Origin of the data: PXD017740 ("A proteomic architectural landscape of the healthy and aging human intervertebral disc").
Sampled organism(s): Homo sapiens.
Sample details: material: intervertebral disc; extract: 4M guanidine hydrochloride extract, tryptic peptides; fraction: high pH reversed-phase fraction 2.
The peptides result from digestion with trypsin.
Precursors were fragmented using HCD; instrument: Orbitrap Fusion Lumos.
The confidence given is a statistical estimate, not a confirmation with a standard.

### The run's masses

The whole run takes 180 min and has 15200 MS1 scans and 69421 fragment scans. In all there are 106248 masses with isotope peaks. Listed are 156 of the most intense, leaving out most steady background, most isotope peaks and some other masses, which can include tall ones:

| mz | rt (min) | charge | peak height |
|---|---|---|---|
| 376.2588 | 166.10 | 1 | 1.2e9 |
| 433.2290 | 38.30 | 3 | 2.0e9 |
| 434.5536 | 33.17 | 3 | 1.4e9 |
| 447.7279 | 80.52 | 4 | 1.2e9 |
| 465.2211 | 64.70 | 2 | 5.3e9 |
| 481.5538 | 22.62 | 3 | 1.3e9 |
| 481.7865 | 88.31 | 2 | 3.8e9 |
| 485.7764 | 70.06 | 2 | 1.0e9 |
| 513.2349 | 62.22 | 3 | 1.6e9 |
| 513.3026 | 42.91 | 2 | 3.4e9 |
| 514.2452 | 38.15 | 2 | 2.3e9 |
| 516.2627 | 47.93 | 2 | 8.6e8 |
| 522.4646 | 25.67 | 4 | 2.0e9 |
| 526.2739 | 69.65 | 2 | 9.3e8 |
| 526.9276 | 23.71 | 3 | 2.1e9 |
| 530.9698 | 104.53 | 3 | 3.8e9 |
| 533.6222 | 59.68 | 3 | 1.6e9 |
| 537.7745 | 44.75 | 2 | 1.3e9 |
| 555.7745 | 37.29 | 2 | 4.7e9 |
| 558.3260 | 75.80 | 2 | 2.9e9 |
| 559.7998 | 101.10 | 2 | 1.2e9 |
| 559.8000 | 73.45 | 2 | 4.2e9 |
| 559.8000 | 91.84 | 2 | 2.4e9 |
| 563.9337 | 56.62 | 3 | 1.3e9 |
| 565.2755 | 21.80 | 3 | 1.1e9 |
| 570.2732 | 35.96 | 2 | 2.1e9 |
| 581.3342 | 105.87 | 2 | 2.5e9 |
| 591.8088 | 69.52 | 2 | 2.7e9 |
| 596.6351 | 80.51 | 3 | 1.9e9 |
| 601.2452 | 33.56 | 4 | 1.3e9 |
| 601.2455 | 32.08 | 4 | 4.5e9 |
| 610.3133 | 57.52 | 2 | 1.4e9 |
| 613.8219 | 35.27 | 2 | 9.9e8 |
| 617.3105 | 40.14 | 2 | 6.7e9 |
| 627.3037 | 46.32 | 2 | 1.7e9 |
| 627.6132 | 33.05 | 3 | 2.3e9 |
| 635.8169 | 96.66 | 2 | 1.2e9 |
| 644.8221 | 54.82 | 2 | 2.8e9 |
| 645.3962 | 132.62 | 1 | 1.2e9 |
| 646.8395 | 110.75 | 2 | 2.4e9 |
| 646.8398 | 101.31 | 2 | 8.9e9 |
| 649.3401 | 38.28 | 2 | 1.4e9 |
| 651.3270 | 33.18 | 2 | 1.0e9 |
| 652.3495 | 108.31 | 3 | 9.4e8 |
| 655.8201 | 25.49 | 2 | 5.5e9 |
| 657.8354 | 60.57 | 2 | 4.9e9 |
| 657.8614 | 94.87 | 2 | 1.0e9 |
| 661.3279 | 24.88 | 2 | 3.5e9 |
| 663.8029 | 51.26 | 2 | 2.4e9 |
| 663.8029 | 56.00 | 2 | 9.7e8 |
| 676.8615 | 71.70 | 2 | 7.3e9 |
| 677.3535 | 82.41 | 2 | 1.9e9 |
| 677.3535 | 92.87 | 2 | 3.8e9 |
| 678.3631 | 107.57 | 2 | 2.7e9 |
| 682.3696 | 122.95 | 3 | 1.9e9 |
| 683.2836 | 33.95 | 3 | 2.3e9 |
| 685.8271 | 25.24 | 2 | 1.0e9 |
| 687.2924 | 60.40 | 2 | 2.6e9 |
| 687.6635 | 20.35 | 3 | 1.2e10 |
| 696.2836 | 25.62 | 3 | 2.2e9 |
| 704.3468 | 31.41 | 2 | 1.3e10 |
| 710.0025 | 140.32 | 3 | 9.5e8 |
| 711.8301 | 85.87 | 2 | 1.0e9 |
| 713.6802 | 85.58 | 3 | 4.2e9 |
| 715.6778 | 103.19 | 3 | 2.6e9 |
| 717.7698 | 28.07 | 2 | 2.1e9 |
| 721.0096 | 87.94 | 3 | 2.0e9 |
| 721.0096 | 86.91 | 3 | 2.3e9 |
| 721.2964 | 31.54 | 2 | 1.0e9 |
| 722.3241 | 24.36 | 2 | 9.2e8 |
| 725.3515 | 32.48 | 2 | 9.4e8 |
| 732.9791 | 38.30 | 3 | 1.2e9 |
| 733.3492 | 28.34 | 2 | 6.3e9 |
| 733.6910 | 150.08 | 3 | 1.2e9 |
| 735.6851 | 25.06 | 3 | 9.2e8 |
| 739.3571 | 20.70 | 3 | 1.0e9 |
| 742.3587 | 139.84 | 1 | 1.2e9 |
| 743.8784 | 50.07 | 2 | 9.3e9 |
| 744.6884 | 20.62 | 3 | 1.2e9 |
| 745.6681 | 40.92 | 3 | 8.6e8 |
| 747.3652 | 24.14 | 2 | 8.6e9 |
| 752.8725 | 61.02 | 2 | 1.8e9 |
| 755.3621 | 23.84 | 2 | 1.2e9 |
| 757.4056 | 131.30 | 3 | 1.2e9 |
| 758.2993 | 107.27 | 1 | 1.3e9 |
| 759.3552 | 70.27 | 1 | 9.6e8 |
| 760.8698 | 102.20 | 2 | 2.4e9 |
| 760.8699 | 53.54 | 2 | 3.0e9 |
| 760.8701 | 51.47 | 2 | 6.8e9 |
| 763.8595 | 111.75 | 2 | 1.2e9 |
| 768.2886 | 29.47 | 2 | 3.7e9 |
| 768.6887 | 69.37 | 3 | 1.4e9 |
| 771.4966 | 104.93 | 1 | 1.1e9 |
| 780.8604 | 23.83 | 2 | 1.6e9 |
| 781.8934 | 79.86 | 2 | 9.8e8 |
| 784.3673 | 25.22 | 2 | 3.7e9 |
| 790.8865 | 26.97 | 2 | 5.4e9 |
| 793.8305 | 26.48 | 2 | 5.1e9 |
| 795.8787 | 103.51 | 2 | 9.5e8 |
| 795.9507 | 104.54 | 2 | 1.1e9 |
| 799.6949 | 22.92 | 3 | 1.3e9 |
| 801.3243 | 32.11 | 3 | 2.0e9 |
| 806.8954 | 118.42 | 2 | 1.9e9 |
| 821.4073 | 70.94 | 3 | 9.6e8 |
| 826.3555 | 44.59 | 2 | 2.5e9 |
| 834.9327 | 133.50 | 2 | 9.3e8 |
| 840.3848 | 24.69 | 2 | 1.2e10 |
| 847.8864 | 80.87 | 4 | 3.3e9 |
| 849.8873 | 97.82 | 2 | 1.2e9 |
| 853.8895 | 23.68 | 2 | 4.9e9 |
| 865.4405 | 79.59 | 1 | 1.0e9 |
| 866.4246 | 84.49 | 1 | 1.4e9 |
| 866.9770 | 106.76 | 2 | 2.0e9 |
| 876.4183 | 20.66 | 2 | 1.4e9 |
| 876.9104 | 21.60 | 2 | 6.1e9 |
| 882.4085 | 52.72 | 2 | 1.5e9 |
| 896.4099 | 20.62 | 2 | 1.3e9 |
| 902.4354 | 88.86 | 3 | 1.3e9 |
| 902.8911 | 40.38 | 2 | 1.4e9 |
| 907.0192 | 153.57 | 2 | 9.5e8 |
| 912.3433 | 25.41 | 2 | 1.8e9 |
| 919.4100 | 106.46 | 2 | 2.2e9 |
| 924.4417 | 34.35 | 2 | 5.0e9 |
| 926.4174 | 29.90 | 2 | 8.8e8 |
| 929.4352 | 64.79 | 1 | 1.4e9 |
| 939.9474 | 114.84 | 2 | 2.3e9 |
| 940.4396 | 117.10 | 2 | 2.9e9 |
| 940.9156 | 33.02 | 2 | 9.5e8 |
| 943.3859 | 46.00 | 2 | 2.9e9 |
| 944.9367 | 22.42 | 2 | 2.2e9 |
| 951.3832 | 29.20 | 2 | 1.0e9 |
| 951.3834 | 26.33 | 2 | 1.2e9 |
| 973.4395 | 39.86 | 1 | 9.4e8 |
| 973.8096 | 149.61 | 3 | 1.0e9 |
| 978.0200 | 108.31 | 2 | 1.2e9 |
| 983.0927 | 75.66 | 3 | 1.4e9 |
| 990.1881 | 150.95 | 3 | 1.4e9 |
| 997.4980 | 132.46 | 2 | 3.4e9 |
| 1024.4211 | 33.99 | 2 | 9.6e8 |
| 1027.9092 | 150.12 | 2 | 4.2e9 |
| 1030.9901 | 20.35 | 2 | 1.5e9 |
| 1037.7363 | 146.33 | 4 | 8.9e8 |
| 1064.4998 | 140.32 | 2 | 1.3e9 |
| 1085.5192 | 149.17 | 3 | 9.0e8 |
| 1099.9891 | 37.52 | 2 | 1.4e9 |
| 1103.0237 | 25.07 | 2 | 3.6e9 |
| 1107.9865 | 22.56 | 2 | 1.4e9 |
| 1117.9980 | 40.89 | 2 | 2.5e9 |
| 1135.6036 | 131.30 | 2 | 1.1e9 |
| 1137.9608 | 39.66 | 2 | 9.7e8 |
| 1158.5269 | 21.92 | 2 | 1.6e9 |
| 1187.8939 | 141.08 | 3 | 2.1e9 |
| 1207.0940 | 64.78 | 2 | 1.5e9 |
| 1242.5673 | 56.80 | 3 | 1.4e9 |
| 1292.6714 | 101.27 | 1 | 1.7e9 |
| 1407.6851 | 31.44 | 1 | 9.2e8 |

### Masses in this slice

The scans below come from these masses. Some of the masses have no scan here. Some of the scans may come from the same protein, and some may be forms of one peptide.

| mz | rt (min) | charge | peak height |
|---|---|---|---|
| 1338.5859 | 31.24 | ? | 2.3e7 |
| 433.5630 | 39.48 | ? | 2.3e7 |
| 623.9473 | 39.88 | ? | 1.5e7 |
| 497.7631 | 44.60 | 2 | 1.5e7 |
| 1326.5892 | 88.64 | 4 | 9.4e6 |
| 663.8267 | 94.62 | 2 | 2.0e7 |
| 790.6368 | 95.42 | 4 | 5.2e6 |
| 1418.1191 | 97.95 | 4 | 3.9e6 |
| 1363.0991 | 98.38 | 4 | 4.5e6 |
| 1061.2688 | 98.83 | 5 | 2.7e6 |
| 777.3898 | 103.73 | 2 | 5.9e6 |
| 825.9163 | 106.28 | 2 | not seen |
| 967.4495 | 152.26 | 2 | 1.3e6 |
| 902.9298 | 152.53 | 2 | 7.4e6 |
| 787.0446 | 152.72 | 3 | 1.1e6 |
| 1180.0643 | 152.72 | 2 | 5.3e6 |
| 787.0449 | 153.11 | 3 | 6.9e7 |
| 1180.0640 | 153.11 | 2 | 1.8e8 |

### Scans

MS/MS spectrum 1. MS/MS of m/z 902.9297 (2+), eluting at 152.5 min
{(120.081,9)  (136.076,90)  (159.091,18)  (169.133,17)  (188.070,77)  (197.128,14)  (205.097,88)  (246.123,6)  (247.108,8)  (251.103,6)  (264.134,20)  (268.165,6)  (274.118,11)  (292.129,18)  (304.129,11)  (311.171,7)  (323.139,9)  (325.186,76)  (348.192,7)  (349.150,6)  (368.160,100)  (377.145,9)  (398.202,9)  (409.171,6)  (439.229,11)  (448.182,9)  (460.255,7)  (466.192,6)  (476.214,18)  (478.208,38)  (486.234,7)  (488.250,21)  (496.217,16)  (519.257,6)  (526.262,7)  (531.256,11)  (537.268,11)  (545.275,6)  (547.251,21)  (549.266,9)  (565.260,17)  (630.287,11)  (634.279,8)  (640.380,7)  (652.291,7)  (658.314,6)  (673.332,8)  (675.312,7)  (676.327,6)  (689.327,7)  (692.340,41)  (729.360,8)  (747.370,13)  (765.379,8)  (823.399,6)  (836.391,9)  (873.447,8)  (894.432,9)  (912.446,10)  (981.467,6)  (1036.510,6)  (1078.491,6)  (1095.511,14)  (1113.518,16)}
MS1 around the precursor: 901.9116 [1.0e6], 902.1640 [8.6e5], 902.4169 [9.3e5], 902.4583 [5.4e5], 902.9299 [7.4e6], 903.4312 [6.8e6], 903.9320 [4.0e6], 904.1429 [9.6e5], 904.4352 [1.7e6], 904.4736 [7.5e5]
Top candidate: ASYSGVSLFSNPVQYW
Estimated confidence: confident
Source protein: Decorin (DCN, P07585)
Assignments: {"imm. F": 120.081, "imm. Y": 136.076, "imm. W": 159.091, "int PV-CO": 169.133, "int PV": 197.128, "y1": 205.097, "int SY": 251.103, "int QY-CO": 264.134, "int QY": 292.129, "b3-H2O": 304.129, "int NPV": 311.171, "int PVQ": 325.186, "int SLF": 348.192, "int FSN": 349.150, "y2": 368.160, "int SNPV": 398.202, "b4": 409.171, "int NPVQ": 439.229, "b5-H2O": 448.182, "b5": 466.192, "y3-H2O": 478.208, "int PVQY": 488.250, "y3": 496.217, "a6": 537.268, "b6-H2O": 547.251, "b6": 565.260, "b7-H2O": 634.279, "b7": 652.291, "y5-NH3": 675.312, "y5": 692.340, "b8-H2O": 747.370, "b8": 765.379, "b9": 912.446, "b10-H2O": 981.467, "b11-H2O": 1095.511, "b11": 1113.518}

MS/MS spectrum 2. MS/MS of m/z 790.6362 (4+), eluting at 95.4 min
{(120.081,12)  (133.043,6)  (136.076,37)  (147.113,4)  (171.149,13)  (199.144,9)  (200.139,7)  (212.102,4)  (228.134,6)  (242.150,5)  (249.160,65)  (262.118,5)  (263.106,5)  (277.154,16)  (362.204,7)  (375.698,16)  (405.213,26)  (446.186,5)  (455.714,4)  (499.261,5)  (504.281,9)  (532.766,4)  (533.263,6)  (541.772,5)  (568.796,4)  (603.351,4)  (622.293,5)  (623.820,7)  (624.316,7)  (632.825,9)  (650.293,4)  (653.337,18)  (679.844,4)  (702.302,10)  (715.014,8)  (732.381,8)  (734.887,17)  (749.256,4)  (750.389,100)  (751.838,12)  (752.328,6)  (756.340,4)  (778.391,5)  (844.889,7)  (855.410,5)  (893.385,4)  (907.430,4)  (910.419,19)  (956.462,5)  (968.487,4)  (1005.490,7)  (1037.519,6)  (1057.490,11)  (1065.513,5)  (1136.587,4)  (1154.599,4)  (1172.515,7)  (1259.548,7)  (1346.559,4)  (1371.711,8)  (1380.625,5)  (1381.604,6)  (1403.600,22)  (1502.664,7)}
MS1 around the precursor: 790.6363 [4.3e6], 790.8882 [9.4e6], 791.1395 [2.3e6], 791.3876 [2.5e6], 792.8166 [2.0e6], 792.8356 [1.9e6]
Top candidate: YIQVVYLHNNNISVVGSSDFC[Carbamidomethyl]PPGHNTK
Estimated confidence: confident
Source protein: Decorin (DCN, P07585)
Assignments: {"imm. F": 120.081, "imm. C(cam)": 133.043, "imm. Y": 136.076, "y1": 147.113, "int VV-CO": 171.149, "int VV": 199.144, "int QV-CO": 200.139, "int QV": 228.134, "int IQ": 242.150, "a2": 249.160, "b2": 277.154, "y3": 362.204, "y7++": 375.698, "b3": 405.213, "y8++": 455.714, "y4": 499.261, "b4": 504.281, "b5": 603.351, "y6": 653.337, "b11++": 679.844, "y13++": 702.302, "y7-H2O": 732.381, "y7": 750.389, "y14++": 751.838, "y16++": 844.889, "y8-NH3": 893.385, "y8": 910.419, "y9": 1057.490, "y10": 1172.515, "y11": 1259.548, "y13": 1403.600, "y14": 1502.664}

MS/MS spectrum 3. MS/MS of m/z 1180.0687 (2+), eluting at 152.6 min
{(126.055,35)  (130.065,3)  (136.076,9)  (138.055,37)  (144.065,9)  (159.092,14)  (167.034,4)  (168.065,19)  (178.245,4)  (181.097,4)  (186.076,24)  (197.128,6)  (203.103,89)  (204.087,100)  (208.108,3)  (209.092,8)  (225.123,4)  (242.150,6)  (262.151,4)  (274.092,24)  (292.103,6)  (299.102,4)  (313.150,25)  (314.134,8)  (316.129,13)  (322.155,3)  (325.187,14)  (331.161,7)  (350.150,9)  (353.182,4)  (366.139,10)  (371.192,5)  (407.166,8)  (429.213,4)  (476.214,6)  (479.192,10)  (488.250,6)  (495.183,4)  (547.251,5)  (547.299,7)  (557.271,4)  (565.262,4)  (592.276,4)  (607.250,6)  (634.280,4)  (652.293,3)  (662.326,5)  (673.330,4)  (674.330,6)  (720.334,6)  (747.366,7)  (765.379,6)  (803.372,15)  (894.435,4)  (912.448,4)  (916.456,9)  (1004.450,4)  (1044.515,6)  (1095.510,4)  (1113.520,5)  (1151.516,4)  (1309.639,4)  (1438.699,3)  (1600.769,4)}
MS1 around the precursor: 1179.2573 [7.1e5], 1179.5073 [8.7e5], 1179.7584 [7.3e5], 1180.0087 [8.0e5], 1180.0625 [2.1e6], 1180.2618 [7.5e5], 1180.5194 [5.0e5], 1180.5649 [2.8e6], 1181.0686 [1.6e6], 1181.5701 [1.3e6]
Relative to scan 1, the neutral mass is about 554.28 Da heavier. Shared peaks include scan 1's b6, b7, b8, b9 and b11.
Top candidate: ASYSGVSLFSNPVQYWEIQPS
Estimated confidence: probable
Source protein: Decorin (DCN, P07585)
Assignments: {"imm. Y": 136.076, "imm. W": 159.092, "y2": 203.103, "y3-H2O": 313.150, "y3-NH3": 314.134, "int PVQ": 325.187, "y3": 331.161, "int EIQ-H2O": 353.182, "int EIQ": 371.192, "int WEI": 429.213, "int YWE": 479.192, "int PVQY": 488.250, "b6-H2O": 547.251, "int WEIQ": 557.271, "b6": 565.262, "int YWEI": 592.276, "int QYWE": 607.250, "b7-H2O": 634.280, "b7": 652.293, "int PVQYW": 674.330, "b8-H2O": 747.366, "b8": 765.379, "int PVQYWE": 803.372, "b9-H2O": 894.435, "b9": 912.448, "b11-H2O": 1095.510, "b11": 1113.520, "b13": 1309.639, "b15": 1600.769}

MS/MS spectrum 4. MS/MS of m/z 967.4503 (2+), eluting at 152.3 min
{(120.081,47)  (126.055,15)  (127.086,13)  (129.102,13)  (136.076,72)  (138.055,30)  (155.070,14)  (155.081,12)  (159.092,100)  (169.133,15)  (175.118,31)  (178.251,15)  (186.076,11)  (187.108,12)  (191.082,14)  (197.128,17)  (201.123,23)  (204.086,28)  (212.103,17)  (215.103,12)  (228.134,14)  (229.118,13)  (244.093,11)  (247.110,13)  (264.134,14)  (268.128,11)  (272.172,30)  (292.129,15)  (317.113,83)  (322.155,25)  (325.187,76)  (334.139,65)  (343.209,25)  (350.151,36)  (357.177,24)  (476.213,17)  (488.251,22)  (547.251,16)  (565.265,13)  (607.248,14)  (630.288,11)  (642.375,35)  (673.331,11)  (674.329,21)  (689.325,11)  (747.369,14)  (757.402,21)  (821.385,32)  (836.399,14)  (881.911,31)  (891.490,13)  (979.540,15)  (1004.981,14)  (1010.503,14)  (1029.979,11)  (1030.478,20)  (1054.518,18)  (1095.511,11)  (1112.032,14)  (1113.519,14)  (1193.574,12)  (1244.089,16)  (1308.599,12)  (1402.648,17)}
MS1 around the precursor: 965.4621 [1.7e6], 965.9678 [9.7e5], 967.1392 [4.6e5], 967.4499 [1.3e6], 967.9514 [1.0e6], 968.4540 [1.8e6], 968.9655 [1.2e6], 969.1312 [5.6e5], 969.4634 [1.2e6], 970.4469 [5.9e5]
Relative to scan 1, this peptide measures about 129.04 Da heavier. Shared peaks include scan 1's b6 and b11. Shifted by that mass: that scan's y1 to 334.139 (y2 here), y5 to 821.385 (y6 here).
Top candidate: ASYSGVSLFSNPVQYWE
Estimated confidence: possible
Source protein: Decorin (DCN, P07585), if the peptide is right
Assignments: {"imm. F": 120.081, "imm. Y": 136.076, "imm. W": 159.092, "int PVQ": 325.187, "y2": 334.139, "int PVQY": 488.251, "b6-H2O": 547.251, "b6": 565.265, "y4-H2O": 607.248, "int PVQYW": 674.329, "b8-H2O": 747.369, "y6": 821.385, "b11-H2O": 1095.511, "b11": 1113.519}

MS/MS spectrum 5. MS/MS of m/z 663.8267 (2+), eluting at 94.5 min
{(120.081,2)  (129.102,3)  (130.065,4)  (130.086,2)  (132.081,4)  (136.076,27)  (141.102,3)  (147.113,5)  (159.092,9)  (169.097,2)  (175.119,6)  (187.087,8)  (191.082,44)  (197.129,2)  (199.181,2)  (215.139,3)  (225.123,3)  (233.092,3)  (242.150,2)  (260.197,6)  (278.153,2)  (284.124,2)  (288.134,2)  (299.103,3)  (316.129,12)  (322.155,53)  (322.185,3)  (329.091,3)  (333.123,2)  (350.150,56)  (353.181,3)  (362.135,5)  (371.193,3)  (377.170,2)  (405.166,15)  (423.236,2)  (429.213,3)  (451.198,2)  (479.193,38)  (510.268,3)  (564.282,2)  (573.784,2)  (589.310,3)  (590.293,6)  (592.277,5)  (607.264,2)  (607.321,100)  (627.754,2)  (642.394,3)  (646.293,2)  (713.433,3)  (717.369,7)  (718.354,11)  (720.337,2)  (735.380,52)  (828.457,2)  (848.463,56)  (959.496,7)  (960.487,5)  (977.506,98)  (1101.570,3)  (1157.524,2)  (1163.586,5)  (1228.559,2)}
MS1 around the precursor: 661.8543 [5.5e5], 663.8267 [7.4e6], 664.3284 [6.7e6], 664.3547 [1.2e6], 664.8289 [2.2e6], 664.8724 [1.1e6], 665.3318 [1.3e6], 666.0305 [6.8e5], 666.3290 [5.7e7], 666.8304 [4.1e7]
Top candidate: YWEIQPSTFR
Estimated confidence: confident
Source protein: Decorin (DCN, P07585)
Assignments: {"imm. F": 120.081, "imm. Y": 136.076, "imm. W": 159.092, "y1": 175.119, "int IQ": 242.150, "int WE-CO": 288.134, "int WE": 316.129, "a2": 322.155, "y2": 322.185, "b2": 350.150, "int EIQ-H2O": 353.181, "int EIQ": 371.193, "y3": 423.236, "int WEI": 429.213, "a3": 451.198, "b3": 479.193, "y4": 510.268, "a4": 564.282, "y9-NH3++": 573.784, "y5-H2O": 589.310, "y5-NH3": 590.293, "b4": 592.277, "y5": 607.321, "y6-H2O": 717.369, "y6-NH3": 718.354, "b5": 720.337, "y6": 735.380, "y7": 848.463, "y8-H2O": 959.496, "y8-NH3": 960.487, "y8": 977.506, "y9": 1163.586}

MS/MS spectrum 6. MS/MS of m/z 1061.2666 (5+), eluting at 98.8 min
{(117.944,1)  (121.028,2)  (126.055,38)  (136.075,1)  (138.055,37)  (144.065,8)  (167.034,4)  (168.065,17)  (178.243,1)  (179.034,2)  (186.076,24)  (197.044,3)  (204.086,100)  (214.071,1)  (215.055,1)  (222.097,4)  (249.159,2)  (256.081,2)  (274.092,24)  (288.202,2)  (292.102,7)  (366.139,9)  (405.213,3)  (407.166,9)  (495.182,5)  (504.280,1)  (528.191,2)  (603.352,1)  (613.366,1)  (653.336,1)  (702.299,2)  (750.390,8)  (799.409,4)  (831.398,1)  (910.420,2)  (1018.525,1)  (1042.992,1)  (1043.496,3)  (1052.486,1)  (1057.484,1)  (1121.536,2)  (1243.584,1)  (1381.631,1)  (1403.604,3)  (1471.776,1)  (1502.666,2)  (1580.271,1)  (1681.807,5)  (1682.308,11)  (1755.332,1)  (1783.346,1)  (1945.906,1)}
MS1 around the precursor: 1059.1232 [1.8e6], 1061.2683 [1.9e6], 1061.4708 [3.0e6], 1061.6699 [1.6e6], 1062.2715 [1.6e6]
Top candidate: YIQVVYLHNNNISVVGSSDFC[Carbamidomethyl]PPGHNTK with an N-glycan of about 2143 Da, composition not settled
Estimated confidence: probable
Source protein: Decorin (DCN, P07585)
Assignments: {"imm. Y": 136.075, "ox HexNAc fragment": 138.055, "ox HexNAc fragment": 144.065, "ox HexNAc-2H2O": 168.065, "ox HexNAc-H2O": 186.076, "ox HexNAc": 204.086, "a2": 249.159, "ox HexHexNAc": 366.139, "b3": 405.213, "b4": 504.280, "ox Hex2HexNAc": 528.191, "b5": 603.352, "y6": 653.336, "y13++": 702.299, "y7": 750.390, "y8": 910.420, "y9": 1057.484, "Y1+++": 1121.536, "y13": 1403.604, "b12": 1471.776, "y14": 1502.666, "Y0++": 1580.271, "Y1++": 1681.807, "Y1++ isotope": 1682.308, "Y2++": 1783.346}

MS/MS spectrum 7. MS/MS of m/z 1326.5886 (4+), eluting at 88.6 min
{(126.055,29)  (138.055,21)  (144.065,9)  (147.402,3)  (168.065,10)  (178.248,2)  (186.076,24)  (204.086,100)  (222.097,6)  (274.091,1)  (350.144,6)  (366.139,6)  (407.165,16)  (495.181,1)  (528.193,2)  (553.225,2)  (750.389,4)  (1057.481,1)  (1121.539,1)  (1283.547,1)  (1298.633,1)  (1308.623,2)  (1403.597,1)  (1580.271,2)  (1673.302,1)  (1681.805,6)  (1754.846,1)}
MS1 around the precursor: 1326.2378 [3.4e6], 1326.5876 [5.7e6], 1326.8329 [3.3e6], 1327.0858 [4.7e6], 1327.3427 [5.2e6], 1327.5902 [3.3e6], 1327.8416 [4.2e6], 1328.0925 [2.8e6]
Top candidate: unidentified

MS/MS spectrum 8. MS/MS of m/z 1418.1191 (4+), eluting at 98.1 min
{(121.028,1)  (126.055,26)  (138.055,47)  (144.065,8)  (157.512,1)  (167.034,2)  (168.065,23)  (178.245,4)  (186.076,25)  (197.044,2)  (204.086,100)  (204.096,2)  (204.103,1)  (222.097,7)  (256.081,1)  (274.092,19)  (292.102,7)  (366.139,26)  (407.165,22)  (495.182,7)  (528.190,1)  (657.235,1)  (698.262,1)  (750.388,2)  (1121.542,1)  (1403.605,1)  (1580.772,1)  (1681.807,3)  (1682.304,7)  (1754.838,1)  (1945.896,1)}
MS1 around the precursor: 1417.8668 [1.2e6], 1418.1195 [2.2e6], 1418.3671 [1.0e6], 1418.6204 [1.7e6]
Top candidate: no peptide assigned

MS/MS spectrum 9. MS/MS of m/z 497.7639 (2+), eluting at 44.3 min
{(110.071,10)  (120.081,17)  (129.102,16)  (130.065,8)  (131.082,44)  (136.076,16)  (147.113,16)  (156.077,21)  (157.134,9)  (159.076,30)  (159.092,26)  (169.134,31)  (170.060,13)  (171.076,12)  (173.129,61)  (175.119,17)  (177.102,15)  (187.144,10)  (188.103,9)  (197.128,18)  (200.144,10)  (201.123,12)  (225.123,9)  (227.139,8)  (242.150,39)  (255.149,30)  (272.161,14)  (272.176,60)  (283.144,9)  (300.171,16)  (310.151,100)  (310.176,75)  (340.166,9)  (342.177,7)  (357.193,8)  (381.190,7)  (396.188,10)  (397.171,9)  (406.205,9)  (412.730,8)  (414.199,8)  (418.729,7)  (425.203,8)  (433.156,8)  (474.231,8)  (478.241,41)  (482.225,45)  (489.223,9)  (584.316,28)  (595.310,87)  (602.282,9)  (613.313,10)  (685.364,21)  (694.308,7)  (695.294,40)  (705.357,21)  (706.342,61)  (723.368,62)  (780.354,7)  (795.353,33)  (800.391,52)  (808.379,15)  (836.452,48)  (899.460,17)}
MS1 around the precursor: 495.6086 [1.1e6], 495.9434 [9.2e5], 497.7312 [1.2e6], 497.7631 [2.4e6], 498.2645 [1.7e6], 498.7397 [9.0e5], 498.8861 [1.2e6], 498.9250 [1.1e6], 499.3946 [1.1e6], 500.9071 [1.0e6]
Top candidate: SAIQLGN[Deamidated]YK
Estimated confidence: confident
Source protein: Decorin (DCN, P07585)
Assignments: {"y1-H2O": 129.102, "a2": 131.082, "imm. Y": 136.076, "y1": 147.113, "b2": 159.076, "b3": 272.161, "y2": 310.176, "int QLGN[Deamidated]": 414.199, "y7++": 418.729, "y3": 425.203, "y4": 482.225, "y5": 595.310, "y6-NH3": 706.342, "y6": 723.368, "y7": 836.452}

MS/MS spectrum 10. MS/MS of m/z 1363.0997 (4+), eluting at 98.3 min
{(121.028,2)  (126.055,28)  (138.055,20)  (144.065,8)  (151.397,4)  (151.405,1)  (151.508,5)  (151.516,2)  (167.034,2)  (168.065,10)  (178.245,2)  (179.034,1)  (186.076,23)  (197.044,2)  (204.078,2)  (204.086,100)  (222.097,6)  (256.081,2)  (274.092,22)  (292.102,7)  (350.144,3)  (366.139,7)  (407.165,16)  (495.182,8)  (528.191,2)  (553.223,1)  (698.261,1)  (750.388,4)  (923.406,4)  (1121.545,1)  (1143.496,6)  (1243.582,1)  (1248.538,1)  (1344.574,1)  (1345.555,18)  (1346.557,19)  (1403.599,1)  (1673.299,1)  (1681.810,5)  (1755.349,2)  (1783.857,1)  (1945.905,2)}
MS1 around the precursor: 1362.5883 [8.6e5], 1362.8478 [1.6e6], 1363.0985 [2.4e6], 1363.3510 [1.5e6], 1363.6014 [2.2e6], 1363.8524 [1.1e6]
Top candidate: none found

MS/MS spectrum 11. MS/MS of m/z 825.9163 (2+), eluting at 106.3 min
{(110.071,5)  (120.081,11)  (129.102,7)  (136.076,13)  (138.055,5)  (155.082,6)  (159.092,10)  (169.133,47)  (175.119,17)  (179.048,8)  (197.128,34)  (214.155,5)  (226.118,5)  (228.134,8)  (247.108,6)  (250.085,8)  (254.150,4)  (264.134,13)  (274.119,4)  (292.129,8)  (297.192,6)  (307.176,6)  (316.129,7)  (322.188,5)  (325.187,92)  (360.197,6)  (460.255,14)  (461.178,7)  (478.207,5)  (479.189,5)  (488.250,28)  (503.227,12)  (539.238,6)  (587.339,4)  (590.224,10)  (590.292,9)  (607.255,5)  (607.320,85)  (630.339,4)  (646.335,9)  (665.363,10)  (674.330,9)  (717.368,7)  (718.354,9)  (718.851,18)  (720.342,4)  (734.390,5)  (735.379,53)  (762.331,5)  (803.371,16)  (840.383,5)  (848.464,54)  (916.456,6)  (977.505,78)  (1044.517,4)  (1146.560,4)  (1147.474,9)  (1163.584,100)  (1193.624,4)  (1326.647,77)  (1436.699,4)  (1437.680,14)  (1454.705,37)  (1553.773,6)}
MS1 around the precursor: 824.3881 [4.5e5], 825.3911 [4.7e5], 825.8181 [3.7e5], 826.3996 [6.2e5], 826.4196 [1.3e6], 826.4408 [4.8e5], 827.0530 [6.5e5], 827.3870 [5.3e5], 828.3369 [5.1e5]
Against scan 5, the neutral mass is about 324.18 Da heavier. The peaks in common include that scan's y1, y2, y5, y6, y7, y8 and y9. Moved by the same mass: that scan's b2 to 674.330 (b5 here), b3 to 803.371 (b6 here), b4 to 916.456 (b7 here), b5 to 1044.517 (b8 here).
Top candidate: PVQYWEIQPSTFR
Estimated confidence: confident
Source protein: Decorin (DCN, P07585)
Assignments: {"imm. F": 120.081, "imm. Y": 136.076, "imm. W": 159.092, "a2": 169.133, "y1": 175.119, "b2": 197.128, "int QP": 226.118, "int VQ": 228.134, "int QY-CO": 264.134, "int QY": 292.129, "a3": 297.192, "b3-H2O": 307.176, "int WE": 316.129, "y2": 322.188, "b3": 325.187, "a4": 460.255, "int YWE-H2O": 461.178, "int QYW": 478.207, "int YWE": 479.189, "b4": 488.250, "y5-NH3": 590.292, "int QYWE": 607.255, "y5": 607.320, "a5": 646.335, "b5": 674.330, "y6-H2O": 717.368, "y6-NH3": 718.354, "y11-H2O++": 718.851, "y6": 735.379, "b6": 803.371, "y7": 848.464, "b7": 916.456, "y8": 977.505, "b8": 1044.517, "y9-NH3": 1146.560, "y9": 1163.584, "y10": 1326.647, "y11-H2O": 1436.699, "y11-NH3": 1437.680, "y11": 1454.705, "y12": 1553.773}

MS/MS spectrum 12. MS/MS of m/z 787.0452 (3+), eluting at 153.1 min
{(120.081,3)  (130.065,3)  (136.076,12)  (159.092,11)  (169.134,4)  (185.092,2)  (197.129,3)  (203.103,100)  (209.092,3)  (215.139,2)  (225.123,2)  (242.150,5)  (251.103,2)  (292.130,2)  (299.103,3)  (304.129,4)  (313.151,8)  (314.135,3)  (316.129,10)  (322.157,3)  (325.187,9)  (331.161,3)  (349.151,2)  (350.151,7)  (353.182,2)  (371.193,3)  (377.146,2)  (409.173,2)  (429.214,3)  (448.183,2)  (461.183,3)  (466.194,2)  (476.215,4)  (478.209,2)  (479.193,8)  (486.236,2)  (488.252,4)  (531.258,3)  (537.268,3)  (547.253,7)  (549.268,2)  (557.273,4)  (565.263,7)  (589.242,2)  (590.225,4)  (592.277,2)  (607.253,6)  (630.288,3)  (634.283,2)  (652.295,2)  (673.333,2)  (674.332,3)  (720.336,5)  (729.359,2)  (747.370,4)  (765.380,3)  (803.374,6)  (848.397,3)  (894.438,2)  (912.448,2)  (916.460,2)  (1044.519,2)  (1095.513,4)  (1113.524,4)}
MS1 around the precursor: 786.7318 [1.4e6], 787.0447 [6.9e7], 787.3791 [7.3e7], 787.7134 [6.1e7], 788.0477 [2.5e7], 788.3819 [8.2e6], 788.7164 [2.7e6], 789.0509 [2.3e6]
Same neutral mass as scan 3, at another charge. The peaks in common include scan 3's b6, b7, b8, b9, b11, y2 and y3.
Top candidate: ASYSGVSLFSNPVQYWEIQPS
Estimated confidence: probable
Source protein: Decorin (DCN, P07585)
Assignments: {"imm. F": 120.081, "imm. Y": 136.076, "imm. W": 159.092, "int PV-CO": 169.134, "y2-H2O": 185.092, "int PV": 197.129, "y2": 203.103, "int IQ": 242.150, "int SY": 251.103, "int QY": 292.130, "b3-H2O": 304.129, "y3-H2O": 313.151, "y3-NH3": 314.135, "int WE": 316.129, "int YW-CO": 322.157, "int PVQ": 325.187, "y3": 331.161, "int FSN": 349.151, "int YW": 350.151, "int EIQ-H2O": 353.182, "int EIQ": 371.193, "b4": 409.173, "int WEI": 429.214, "b5-H2O": 448.183, "int YWE-H2O": 461.183, "b5": 466.194, "int QYW": 478.209, "int YWE": 479.193, "int PVQY": 488.252, "a6": 537.268, "b6-H2O": 547.253, "int WEIQ": 557.273, "b6": 565.263, "int YWEI": 592.277, "int QYWE": 607.253, "b7-H2O": 634.283, "b7": 652.295, "int PVQYW": 674.332, "b8-H2O": 747.370, "b8": 765.380, "int PVQYWE": 803.374, "b9-H2O": 894.438, "b9": 912.448, "b11-H2O": 1095.513, "b11": 1113.524}

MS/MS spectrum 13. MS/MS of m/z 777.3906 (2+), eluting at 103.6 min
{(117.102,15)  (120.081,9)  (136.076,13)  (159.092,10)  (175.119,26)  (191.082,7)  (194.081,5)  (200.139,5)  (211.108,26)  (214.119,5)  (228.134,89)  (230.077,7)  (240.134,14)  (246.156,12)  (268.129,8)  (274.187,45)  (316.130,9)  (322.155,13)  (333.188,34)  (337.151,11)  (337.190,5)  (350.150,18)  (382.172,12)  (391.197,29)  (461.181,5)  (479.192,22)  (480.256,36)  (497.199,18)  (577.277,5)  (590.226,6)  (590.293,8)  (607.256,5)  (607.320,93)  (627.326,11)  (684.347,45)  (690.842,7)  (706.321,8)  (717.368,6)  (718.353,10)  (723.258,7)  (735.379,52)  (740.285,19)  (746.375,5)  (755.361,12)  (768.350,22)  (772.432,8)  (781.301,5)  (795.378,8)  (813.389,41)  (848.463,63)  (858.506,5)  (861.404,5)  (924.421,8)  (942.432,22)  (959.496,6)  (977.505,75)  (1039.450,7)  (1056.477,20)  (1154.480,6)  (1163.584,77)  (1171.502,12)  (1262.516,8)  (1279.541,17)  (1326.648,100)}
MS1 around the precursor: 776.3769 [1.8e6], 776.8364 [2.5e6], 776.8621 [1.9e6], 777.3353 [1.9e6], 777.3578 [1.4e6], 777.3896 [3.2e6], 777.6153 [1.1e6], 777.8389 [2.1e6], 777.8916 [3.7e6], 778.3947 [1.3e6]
Relative to scan 11, the neutral mass is about 97.05 Da lighter. Recurring here: scan 11's y1, y5, y6, y7, y8, y9 and y10. Shifted by that mass: that scan's b3 to 228.134 (b2 here), b4 to 391.197 (b3 here), b5 to 577.277 (b4 here), b6 to 706.321 (b5 here).
Top candidate: VQYWEIQPSTFR
Estimated confidence: confident
Source protein: Decorin (DCN, P07585)
Assignments: {"imm. F": 120.081, "imm. Y": 136.076, "imm. W": 159.092, "y1": 175.119, "a2": 200.139, "b2-NH3": 211.108, "b2": 228.134, "int WE": 316.130, "int YW-CO": 322.155, "int YW": 350.150, "b3": 391.197, "int YWE-H2O": 461.181, "int YWE": 479.192, "y8-H2O++": 480.256, "b4": 577.277, "y5-NH3": 590.293, "y5": 607.320, "b5": 706.321, "y6-H2O": 717.368, "y6-NH3": 718.353, "y6": 735.379, "y7": 848.463, "y8-H2O": 959.496, "y8": 977.505, "y9": 1163.584, "y10": 1326.648}

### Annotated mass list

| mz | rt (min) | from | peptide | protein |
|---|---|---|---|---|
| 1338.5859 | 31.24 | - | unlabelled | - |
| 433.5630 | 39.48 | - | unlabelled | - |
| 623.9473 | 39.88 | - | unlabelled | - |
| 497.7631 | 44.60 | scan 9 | SAIQLGN[Deamidated]YK | DCN |
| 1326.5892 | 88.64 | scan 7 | unlabelled | - |
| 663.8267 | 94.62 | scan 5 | YWEIQPSTFR | DCN |
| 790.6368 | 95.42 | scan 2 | YIQVVYLHNNNISVVGSSDFC[Carbamidomethyl]PPGHNTK | DCN |
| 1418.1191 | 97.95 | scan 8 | unlabelled | - |
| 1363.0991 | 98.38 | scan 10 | unlabelled | - |
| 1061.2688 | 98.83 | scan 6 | YIQVVYLHNNNISVVGSSDFC[Carbamidomethyl]PPGHNTK carrying about 2143 Da of N-glycan of unsettled composition | DCN |
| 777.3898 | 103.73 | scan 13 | VQYWEIQPSTFR | DCN |
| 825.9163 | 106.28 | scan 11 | PVQYWEIQPSTFR | DCN |
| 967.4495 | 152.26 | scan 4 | ASYSGVSLFSNPVQYWE (uncertain) | DCN, if the peptide is right |
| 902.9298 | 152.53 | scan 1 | ASYSGVSLFSNPVQYW | DCN |
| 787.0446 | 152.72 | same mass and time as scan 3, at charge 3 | ASYSGVSLFSNPVQYWEIQPS | DCN |
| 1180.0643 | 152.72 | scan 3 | ASYSGVSLFSNPVQYWEIQPS | DCN |
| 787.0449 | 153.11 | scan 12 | ASYSGVSLFSNPVQYWEIQPS | DCN |
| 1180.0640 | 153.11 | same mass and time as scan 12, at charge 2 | ASYSGVSLFSNPVQYWEIQPS | DCN |

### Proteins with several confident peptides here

- Scans 1, 2, 3, 5, 6, 9, 11, 12 and 13: 7 peptides of Decorin (DCN, P07585). These scans cover residues 293-320, 322-345 and 351-359 of its 359 residues. Scan 4 may belong here too.